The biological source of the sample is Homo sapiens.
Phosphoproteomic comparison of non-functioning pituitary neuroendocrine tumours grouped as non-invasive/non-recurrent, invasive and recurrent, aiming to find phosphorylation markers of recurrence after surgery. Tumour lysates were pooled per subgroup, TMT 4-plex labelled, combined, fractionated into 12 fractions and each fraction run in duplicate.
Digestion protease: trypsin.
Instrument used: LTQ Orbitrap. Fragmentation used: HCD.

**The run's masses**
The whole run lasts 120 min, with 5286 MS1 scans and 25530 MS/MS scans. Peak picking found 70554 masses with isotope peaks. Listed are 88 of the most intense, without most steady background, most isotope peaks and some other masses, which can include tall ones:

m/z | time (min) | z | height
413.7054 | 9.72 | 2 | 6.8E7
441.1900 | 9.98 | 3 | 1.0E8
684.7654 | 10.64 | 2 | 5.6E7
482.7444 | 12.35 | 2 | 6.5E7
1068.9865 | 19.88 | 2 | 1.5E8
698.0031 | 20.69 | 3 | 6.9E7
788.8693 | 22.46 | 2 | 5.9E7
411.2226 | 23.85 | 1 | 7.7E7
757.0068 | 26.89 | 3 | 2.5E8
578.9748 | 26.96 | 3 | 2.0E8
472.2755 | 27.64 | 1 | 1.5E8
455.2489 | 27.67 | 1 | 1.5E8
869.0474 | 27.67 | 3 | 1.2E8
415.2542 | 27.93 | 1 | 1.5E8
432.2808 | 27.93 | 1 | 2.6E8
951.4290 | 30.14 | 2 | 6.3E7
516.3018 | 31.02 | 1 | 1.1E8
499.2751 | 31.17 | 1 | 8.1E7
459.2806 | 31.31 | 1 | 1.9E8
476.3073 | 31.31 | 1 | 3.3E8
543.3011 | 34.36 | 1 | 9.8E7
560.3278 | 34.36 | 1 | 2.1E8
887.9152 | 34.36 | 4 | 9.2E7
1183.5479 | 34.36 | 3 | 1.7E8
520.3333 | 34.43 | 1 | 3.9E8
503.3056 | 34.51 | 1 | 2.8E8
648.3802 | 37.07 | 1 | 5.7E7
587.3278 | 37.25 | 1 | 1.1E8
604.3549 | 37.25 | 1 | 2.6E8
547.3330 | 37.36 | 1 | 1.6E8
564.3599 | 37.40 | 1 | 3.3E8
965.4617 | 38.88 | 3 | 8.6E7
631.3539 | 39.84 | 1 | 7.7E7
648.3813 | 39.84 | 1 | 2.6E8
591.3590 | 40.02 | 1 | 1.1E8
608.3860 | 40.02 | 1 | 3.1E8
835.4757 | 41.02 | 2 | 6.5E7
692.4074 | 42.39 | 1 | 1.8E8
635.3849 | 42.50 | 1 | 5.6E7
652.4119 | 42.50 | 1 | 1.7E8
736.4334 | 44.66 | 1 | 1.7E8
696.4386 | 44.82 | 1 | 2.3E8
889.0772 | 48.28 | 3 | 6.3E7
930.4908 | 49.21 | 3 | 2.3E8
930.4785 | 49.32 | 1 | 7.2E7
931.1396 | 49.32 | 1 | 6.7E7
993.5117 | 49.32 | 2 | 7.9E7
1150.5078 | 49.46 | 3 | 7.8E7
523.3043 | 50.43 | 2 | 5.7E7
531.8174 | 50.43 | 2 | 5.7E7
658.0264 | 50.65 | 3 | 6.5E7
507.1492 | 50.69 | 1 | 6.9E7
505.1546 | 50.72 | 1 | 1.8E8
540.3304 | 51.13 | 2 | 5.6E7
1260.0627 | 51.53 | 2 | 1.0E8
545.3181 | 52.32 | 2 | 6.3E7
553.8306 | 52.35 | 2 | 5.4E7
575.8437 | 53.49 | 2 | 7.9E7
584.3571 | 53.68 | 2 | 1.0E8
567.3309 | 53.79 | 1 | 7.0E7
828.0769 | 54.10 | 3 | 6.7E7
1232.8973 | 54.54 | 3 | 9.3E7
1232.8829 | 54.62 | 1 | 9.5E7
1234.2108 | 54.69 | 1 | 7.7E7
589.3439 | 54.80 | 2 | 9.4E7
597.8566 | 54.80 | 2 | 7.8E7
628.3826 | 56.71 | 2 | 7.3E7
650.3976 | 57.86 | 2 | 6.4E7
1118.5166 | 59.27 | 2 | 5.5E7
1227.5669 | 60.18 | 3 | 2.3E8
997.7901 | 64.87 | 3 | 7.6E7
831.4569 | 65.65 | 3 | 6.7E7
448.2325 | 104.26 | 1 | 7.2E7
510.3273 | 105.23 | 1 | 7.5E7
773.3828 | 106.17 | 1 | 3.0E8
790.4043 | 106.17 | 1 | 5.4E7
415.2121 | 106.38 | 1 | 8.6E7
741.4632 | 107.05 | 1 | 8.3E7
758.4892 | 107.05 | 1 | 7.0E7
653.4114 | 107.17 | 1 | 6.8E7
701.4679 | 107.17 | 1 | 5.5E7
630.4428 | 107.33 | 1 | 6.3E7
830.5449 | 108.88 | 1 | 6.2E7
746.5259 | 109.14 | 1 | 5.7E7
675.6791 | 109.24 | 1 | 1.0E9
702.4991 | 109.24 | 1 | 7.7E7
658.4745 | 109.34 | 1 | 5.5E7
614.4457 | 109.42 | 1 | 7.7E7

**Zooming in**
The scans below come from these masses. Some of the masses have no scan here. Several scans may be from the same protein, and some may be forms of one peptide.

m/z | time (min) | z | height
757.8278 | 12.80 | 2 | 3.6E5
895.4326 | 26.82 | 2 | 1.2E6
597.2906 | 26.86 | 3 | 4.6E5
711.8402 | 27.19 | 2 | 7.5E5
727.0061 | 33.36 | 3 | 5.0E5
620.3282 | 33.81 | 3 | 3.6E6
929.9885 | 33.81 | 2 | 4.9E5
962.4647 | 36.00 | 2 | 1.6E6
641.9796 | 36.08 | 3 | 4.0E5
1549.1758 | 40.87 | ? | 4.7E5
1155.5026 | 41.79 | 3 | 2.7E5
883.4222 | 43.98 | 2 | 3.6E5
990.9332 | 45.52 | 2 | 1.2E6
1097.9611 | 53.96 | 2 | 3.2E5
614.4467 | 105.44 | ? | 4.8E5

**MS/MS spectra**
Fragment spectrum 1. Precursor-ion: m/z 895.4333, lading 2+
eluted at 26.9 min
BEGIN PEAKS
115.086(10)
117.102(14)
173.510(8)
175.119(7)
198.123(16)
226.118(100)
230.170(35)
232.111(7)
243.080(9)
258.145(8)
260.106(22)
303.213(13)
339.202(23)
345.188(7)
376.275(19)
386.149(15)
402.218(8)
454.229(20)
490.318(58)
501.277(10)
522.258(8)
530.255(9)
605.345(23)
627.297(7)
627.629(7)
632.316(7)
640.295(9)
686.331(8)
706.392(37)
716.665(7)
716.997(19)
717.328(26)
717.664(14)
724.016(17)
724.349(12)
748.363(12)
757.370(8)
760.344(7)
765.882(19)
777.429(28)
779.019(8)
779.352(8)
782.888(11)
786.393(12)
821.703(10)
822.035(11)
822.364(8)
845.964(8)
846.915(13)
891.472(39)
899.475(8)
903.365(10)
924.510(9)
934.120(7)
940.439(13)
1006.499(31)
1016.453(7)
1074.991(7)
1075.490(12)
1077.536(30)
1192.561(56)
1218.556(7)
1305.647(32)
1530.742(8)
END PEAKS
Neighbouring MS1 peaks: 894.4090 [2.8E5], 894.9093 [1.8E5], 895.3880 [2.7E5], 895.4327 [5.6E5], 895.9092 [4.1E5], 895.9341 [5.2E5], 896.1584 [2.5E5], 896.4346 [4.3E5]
Best hit: VC(+57.02)PQIDADNATDNK(+229.16)
How sure: 99%
Protein: Kinesin-like protein KIF21A (KIF21A, Q7Z4S6)
Assignments: 230.170: tag ion; 232.111: a2; 260.106: b2; 339.202: internal-PQI; 376.275: y1; 386.149: internal-C(+57.02)PQ; 454.229: internal-PQID; 490.318: y2; 605.345: y3; 640.295: internal-PQIDAD; 706.392: y4; 757.370: y12-NH3++; 765.882: y12++; 777.429: y5; 891.472: y6; 1006.499: y7; 1077.536: y8; 1192.561: y9; 1305.647: y10

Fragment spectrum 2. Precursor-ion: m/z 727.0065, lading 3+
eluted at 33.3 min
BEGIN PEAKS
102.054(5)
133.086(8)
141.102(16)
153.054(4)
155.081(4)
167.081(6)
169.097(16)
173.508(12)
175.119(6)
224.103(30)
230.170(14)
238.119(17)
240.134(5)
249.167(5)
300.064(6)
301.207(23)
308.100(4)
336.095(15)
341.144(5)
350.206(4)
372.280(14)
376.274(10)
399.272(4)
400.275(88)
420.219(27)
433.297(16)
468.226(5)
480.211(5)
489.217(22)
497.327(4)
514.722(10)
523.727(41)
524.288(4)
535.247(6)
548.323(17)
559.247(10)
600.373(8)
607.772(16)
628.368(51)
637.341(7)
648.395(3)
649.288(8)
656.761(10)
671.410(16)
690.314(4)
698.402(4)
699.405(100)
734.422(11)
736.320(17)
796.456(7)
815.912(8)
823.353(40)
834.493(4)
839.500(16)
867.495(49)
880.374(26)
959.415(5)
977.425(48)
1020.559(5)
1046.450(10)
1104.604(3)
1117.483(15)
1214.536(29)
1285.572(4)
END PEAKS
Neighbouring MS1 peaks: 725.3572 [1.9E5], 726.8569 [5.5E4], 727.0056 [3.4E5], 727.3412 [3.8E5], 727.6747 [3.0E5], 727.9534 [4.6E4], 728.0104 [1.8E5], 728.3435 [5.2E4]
Best hit: (+229.16)-AVPMAPAPAS(+79.97)PGSSNDSSAR
How sure: 99%
Protein: Microtubule-associated protein 1S (MAP1S, Q66K74)
Assignments: 141.102: internal-AP-CO; 155.081: internal-PG; 169.097: internal-AP; 175.119: y1; 230.170: tag ion; 240.134: internal-APA; 301.207: b1; 336.095: internal-PAS(+79.97); 372.280: a2; 400.275: b2; 420.219: y4; 468.226: internal-PMAPA; 480.211: y10-H2O++; 489.217: y10++; 497.327: b3; 523.727: y11-H3PO4++; 535.247: y5; 559.247: y12-H3PO4++; 600.373: a4; 607.772: y13-H3PO4++; 628.368: b4; 649.288: y6; 656.761: y13++; 671.410: a5; 699.405: b5; 736.320: y7; 796.456: b6; 823.353: y8; 839.500: a7; 867.495: b7; 880.374: y9; 959.415: y10-H2O; 977.425: y10; 1046.450: y11-H3PO4; 1104.604: b10-H3PO4; 1117.483: y12-H3PO4; 1214.536: y13-H3PO4; 1285.572: y14-H3PO4

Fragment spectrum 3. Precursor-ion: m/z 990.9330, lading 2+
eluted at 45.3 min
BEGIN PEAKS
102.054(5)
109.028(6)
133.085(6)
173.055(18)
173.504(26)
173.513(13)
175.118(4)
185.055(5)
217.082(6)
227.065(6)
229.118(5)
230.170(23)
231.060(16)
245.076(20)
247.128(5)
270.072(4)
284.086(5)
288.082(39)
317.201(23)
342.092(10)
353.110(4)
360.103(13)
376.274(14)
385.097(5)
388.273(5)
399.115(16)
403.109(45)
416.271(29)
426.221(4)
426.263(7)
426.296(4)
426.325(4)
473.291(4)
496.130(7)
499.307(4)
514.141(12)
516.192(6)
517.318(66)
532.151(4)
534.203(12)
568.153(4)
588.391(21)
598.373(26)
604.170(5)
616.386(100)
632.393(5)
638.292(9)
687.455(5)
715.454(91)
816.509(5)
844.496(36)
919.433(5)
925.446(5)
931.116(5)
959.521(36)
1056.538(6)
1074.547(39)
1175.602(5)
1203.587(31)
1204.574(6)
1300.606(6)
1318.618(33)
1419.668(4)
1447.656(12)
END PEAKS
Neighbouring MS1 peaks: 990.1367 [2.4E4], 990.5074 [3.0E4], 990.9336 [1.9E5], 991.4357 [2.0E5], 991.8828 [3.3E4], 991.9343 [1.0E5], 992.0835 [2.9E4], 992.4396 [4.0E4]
Best hit: (+229.16)-SVTVVEDDEDEDGDDL
How sure: 99%
Protein: Prelamin-A/C (LMNA, P02545)
Assignments: 102.054: imm(E); 173.055: internal-DG; 217.082: internal-ED-CO; 227.065: internal-ED-H2O; 229.118: y2-H2O; 230.170: tag ion; 231.060: internal-DD; 245.076: internal-ED; 247.128: y2; 288.082: internal-DGD; 317.201: b1; 342.092: internal-EDD-H2O; 360.103: internal-EDD; 388.273: a2; 403.109: internal-DGDD; 416.271: b2; 499.307: b3-H2O; 516.192: y5-H2O; 517.318: b3; 534.203: y5; 588.391: a4; 598.373: b4-H2O; 616.386: b4; 687.455: a5; 715.454: b5; 844.496: b6; 959.521: b7; 1056.538: b8-H2O; 1074.547: b8; 1175.602: a9; 1203.587: b9; 1300.606: b10-H2O; 1318.618: b10; 1419.668: a11; 1447.656: b11

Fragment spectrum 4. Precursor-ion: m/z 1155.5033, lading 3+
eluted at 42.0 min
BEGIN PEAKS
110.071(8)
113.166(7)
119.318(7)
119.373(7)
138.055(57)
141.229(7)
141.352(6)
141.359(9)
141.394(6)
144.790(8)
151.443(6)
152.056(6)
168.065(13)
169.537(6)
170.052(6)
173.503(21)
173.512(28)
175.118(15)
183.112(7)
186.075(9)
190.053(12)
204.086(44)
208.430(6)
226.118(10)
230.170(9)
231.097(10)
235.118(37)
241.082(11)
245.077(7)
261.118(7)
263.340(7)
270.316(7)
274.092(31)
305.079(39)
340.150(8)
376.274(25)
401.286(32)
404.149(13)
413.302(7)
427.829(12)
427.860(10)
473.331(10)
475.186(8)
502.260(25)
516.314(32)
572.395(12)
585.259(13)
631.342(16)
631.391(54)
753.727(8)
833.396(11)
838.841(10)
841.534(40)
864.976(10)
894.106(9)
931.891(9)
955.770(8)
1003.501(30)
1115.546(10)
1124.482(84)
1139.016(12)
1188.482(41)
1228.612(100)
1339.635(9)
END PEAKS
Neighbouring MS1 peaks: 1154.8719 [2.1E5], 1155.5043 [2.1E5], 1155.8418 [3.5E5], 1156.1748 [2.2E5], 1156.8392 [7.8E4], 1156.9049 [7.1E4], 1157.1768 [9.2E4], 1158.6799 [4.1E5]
Best hit: (+42.01)-M(+15.99)DVAESPERDPHSPEDEEQPQGLSDDDILR
How sure: 90%
Protein: Zinc finger CCCH domain-containing protein 18 (ZC3H18, Q86VM9)
Assignments: 110.071: imm(H); 175.118: y1; 190.053: b1; 241.082: b2-CH4SO; 305.079: b2; 340.150: b3-CH4SO; 401.286: y3; 404.149: b3; 475.186: b4; 502.260: y9++; 516.314: y4; 631.342: y5; 833.396: y7; 1003.501: y9; 1124.482: b10-CH4SO; 1139.016: y20++; 1188.482: b10; 1228.612: y11; 1339.635: y12-NH3

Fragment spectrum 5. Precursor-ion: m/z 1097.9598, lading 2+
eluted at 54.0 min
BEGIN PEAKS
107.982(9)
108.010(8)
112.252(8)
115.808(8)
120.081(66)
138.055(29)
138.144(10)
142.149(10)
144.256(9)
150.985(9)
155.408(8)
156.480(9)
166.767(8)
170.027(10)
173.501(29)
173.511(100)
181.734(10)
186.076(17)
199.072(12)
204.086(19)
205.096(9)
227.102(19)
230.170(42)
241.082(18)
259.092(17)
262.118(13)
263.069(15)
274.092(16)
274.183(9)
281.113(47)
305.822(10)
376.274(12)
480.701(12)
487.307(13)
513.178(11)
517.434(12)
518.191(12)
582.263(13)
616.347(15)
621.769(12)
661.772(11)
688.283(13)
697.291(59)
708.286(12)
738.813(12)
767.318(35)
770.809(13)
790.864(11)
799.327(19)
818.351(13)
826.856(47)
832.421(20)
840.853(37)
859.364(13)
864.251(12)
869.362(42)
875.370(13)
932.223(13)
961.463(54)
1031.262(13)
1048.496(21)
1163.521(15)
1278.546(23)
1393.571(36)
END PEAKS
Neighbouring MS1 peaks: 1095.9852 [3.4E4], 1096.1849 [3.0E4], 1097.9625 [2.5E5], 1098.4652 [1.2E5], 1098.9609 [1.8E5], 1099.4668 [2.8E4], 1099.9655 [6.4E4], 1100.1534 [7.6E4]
Best hit: K(+229.16)EESEESDDDM(+15.99)GFGLFD
How sure: 75%
Not ruled out: (+229.16)-KEESEESDDDM(+15.99)GFGLFD - 20%
Positional isomers that this scan does not fully resolve.
Protein: Large ribosomal subunit protein P2 (RPLP2, P05387) (or a close relative)
Assignments (top candidate): 120.081: imm(F); 230.170: tag ion; 262.118: internal-GFG; 281.113: y2; 487.307: b2; 582.263: b8++; 616.347: b3; 688.283: b10-H2O++; 697.291: b10++; 770.809: b11++; 832.421: b5; 961.463: b6; 1048.496: b7; 1163.521: b8; 1278.546: b9; 1393.571: b10

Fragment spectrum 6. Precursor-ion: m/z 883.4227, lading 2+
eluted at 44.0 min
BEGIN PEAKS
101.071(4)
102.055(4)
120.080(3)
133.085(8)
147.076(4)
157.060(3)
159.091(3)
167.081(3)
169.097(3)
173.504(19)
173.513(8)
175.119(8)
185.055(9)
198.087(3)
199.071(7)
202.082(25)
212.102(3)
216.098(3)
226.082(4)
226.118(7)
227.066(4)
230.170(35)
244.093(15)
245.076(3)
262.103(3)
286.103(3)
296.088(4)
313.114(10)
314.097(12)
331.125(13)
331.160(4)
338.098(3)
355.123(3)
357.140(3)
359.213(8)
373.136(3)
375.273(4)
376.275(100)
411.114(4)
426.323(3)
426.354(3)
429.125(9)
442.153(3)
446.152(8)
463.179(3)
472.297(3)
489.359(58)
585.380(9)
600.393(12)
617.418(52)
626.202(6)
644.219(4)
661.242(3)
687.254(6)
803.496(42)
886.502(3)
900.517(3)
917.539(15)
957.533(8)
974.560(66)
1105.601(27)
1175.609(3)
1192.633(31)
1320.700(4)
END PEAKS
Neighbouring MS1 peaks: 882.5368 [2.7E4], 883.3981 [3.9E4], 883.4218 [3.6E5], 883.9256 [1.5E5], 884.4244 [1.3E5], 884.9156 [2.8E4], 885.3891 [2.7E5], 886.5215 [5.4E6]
Best hit: SNEDQSMGNWQIK(+229.16)
How sure: 99%
Protein: Prelamin-A/C (LMNA, P02545)
Assignments: 101.071: imm(Q); 102.055: imm(E); 159.091: imm(W); 185.055: b2-NH3; 198.087: internal-QS-H2O; 202.082: b2; 216.098: internal-QS; 226.082: internal-NE-H2O; 227.066: internal-ED-H2O; 230.170: tag ion; 244.093: internal-NE; 245.076: internal-ED; 313.114: b3-H2O; 314.097: b3-NH3; 331.125: b3; 355.123: internal-EDQ-H2O; 373.136: internal-EDQ; 376.275: y1; 429.125: b4-NH3; 446.152: b4; 489.359: y2; 600.393: y3-NH3; 617.418: y3; 644.219: b6-NH3; 661.242: b6; 803.496: y4; 900.517: y5-NH3; 917.539: y5; 957.533: y6-NH3; 974.560: y6; 1105.601: y7; 1175.609: y8-NH3; 1192.633: y8; 1320.700: y9

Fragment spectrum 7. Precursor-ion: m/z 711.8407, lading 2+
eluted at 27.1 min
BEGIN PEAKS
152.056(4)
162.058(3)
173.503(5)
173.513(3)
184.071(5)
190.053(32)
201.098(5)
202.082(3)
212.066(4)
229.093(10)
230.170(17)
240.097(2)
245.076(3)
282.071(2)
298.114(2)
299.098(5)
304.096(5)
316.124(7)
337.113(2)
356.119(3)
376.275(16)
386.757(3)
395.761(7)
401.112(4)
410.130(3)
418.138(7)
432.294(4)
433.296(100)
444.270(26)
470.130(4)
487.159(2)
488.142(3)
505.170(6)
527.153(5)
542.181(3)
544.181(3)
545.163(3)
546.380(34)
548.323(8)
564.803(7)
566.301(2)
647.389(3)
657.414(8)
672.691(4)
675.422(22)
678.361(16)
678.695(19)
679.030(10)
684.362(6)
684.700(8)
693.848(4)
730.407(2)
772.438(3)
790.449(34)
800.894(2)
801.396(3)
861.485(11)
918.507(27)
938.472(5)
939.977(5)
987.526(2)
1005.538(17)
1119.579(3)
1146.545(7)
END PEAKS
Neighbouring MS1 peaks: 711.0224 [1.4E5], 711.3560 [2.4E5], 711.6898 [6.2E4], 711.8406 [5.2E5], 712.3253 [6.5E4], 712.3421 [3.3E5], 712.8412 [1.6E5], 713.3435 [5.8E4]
Best hit: (+42.01)-M(+15.99)NNSGADEIGK(+229.16)
How sure: 99%
Protein: DAZ-associated protein 1 (DAZAP1, Q96EP5)
Assignments: 162.058: a1; 184.071: internal-NS-H2O; 190.053: b1; 201.098: internal-NN-CO; 202.082: internal-NS; 229.093: internal-NN; 230.170: tag ion; 240.097: b2-CH4SO; 245.076: internal-DE; 298.114: internal-NNS-H2O; 304.096: b2; 316.124: internal-NNS; 376.275: y1; 401.112: b3-NH3; 418.138: b3; 433.296: y2; 487.159: b4-H2O; 488.142: b4-NH3; 505.170: b4; 544.181: b5-H2O; 545.163: b5-NH3; 546.380: y3; 657.414: y4-H2O; 675.422: y4; 772.438: y5-H2O; 790.449: y5; 861.485: y6; 918.507: y7; 987.526: y8-H2O; 1005.538: y8; 1119.579: y9

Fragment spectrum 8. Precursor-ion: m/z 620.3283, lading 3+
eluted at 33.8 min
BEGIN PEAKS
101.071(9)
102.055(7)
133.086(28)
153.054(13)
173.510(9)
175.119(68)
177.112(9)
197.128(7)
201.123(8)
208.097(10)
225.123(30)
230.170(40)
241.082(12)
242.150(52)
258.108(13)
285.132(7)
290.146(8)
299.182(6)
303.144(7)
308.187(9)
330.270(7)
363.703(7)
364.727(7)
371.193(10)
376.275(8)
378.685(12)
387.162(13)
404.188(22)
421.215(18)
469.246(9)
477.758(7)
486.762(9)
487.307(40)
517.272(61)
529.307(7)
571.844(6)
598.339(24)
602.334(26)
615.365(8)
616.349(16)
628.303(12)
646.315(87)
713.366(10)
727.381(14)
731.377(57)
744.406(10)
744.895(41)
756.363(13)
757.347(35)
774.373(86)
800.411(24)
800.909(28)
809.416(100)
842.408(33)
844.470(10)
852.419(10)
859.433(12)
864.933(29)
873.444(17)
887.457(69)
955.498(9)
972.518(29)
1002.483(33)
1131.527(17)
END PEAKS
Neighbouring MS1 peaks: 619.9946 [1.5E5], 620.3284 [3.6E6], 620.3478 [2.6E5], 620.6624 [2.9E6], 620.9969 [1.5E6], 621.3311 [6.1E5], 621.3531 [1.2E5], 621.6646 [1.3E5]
Best hit: LQEK(+229.16)EDLQELNDR
How sure: 99%
Protein: Prelamin-A/C (LMNA, P02545)
Assignments: 101.071: imm(Q); 102.055: imm(E); 175.119: y1; 225.123: b2-NH3; 230.170: tag ion; 242.150: b2; 258.108: internal-QE; 290.146: y2; 364.727: b4++; 371.193: b3; 378.685: y6-H2O++; 387.162: y3-NH3; 404.188: y3; 477.758: b6-H2O++; 486.762: b6++; 487.307: internal-EK(+229.16); 517.272: y4; 598.339: internal-EK(+229.16)E-H2O; 602.334: internal-K(+229.16)ED; 615.365: internal-QEK(+229.16); 616.349: internal-EK(+229.16)E; 628.303: y5-H2O; 646.315: y5; 731.377: internal-EK(+229.16)ED; 744.406: internal-QEK(+229.16)E; 744.895: y10++; 756.363: y6-H2O; 757.347: y6-NH3; 774.373: y6; 800.411: y11-H2O++; 800.909: y11-NH3++; 809.416: y11++; 864.933: y12-NH3++; 873.444: y12++; 887.457: y7; 955.498: b6-NH3; 972.518: b6; 1002.483: y8; 1131.527: y9

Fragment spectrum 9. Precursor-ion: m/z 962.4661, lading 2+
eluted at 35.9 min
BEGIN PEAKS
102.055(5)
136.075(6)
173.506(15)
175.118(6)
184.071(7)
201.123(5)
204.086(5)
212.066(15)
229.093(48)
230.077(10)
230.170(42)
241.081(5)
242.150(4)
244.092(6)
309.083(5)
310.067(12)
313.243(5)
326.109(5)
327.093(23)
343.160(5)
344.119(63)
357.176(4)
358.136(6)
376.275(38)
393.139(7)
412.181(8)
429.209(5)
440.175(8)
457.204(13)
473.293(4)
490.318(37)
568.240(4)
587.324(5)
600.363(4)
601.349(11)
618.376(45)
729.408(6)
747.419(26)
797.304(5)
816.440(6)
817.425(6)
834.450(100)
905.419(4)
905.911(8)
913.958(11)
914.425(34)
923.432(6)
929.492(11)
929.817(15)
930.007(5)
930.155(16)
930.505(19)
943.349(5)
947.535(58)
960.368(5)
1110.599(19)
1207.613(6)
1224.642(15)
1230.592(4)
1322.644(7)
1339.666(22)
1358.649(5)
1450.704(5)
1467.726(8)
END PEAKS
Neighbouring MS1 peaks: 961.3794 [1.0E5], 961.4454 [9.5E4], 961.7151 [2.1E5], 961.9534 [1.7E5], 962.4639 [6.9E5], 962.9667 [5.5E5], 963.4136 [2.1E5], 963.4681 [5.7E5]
Best hit: NNDLQDNYLSEQNK(+229.16)
How sure: 99%
Protein: Leucine zipper protein 1 (LUZP1, Q86V48)
Assignments: 102.055: imm(E); 136.075: imm(Y); 201.123: internal-LS; 212.066: b2-NH3; 229.093: b2; 230.077: internal-ND; 230.170: tag ion; 242.150: internal-LQ; 244.092: internal-QD; 326.109: b3-H2O; 327.093: b3-NH3; 343.160: internal-NDL; 344.119: b3; 357.176: internal-DLQ; 358.136: internal-QDN; 376.275: y1; 393.139: internal-DNY; 429.209: a4; 440.175: b4-NH3; 457.204: b4; 473.293: y2-NH3; 490.318: y2; 568.240: b5-NH3; 600.363: y3-H2O; 601.349: y3-NH3; 618.376: y3; 729.408: y4-H2O; 747.419: y4; 797.304: b7-NH3; 816.440: y5-H2O; 817.425: y5-NH3; 834.450: y5; 930.505: y6-NH3; 947.535: y6; 960.368: b8-NH3; 1110.599: y7; 1207.613: y8-NH3; 1224.642: y8; 1322.644: y9-NH3; 1339.666: y9; 1450.704: y10-NH3; 1467.726: y10

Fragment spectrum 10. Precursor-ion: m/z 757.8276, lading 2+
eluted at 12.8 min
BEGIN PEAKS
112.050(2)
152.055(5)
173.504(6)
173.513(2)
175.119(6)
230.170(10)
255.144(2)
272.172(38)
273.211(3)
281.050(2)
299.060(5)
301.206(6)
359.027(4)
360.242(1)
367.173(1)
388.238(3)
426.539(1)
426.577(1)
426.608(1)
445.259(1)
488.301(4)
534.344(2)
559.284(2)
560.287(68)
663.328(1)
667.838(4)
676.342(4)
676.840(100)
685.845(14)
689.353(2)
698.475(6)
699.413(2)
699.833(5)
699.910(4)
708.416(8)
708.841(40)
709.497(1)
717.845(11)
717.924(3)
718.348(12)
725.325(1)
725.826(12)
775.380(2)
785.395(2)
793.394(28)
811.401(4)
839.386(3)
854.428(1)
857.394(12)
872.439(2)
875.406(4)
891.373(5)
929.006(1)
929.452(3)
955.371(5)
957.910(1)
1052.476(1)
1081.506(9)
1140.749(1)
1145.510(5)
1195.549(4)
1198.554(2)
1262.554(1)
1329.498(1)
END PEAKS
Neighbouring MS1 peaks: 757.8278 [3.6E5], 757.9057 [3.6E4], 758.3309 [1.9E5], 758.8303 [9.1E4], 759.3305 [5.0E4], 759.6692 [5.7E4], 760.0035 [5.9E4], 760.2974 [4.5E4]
Best hit: (+229.16)-ASGDPGASGM(+15.99)S(+79.97)PR
How sure: 99%
Protein: Putative RNA-binding protein 15B (RBM15B, Q8NDT2)
Assignments: 175.119: y1; 230.170: tag ion; 255.144: y2-NH3; 272.172: y2; 273.211: a1; 301.206: b1; 360.242: a2; 388.238: b2; 445.259: b3; 560.287: b4; 708.841: parent-H3PO4++; 725.826: parent-CH4SO++; 785.395: b7; 854.428: b8-H2O; 857.394: y9-H3PO4; 872.439: b8; 891.373: y9-CH4SO; 929.452: b9; 955.371: y9; 1145.510: b11-H3PO4

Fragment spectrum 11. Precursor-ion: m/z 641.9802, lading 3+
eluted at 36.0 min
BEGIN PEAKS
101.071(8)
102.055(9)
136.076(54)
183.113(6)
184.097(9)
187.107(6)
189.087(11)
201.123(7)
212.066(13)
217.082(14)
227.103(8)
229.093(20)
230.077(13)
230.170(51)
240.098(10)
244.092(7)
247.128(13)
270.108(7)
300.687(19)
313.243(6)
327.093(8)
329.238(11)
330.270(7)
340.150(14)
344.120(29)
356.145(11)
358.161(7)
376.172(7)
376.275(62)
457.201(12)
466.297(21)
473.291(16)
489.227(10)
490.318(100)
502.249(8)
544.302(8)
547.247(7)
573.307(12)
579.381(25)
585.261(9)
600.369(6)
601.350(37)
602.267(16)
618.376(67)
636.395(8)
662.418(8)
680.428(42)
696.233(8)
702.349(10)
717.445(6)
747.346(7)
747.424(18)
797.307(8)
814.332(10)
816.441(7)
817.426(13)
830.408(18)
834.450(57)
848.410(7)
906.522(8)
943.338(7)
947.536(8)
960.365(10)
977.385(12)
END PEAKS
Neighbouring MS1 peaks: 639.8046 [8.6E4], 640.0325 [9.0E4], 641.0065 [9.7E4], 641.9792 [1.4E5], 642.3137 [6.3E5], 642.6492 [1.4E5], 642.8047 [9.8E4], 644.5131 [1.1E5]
The same neutral mass as scan 9, at another charge and at about the same time. Shared peaks include that scan's b3, b4, y1, y2, y3, y4, y5 and y6.
Best hit: NNDLQDNYLSEQNK(+229.16)
How sure: 99%
Protein: Leucine zipper protein 1 (LUZP1, Q86V48)
Assignments: 101.071: imm(Q); 102.055: imm(E); 136.076: imm(Y); 183.113: internal-LS-H2O; 189.087: internal-SE-CO; 201.123: internal-LS; 212.066: b2-NH3; 217.082: internal-SE; 229.093: b2; 230.077: internal-ND; 230.170: tag ion; 244.092: internal-QD; 327.093: b3-NH3; 344.120: b3; 376.275: y1; 457.201: b4; 473.291: y2-NH3; 490.318: y2; 585.261: b5; 600.369: y3-H2O; 601.350: y3-NH3; 618.376: y3; 747.424: y4; 797.307: b7-NH3; 814.332: b7; 816.441: y5-H2O; 817.426: y5-NH3; 834.450: y5; 947.536: y6; 960.365: b8-NH3

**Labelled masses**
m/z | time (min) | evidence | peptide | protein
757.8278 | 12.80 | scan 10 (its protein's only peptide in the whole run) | (+229.16)-ASGDPGASGM(+15.99)S(+79.97)PR | RBM15B (rests on one peptide)
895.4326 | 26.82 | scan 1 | VC(+57.02)PQIDADNATDNK(+229.16) | KIF21A
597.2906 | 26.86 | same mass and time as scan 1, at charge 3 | VC(+57.02)PQIDADNATDNK(+229.16) | KIF21A
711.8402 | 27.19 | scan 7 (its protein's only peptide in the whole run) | (+42.01)-M(+15.99)NNSGADEIGK(+229.16) | DAZAP1 (rests on one peptide)
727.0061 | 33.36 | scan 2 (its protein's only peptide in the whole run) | (+229.16)-AVPMAPAPAS(+79.97)PGSSNDSSAR | MAP1S (rests on one peptide)
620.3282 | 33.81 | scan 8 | LQEK(+229.16)EDLQELNDR | LMNA
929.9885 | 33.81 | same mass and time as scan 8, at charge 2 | LQEK(+229.16)EDLQELNDR | LMNA
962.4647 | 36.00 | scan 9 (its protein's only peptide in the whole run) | NNDLQDNYLSEQNK(+229.16) | LUZP1 (rests on one peptide)
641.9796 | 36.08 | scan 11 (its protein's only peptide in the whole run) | NNDLQDNYLSEQNK(+229.16) | LUZP1 (rests on one peptide)
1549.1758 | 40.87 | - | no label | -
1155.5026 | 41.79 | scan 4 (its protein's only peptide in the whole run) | (+42.01)-M(+15.99)DVAESPERDPHSPEDEEQPQGLSDDDILR | ZC3H18 (rests on one peptide)
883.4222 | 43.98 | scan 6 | SNEDQSMGNWQIK(+229.16) | LMNA
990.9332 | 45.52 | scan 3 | (+229.16)-SVTVVEDDEDEDGDDL | LMNA
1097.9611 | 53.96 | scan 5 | K(+229.16)EESEESDDDM(+15.99)GFGLFD (site uncertain) | RPLP2 (or a close relative)
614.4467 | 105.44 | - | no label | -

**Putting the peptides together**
- Scans 3, 6 and 8: 3 peptides of Prelamin-A/C (LMNA, P02545). These scans cover residues 29-41, 458-470 and 546-561 of its 664 residues.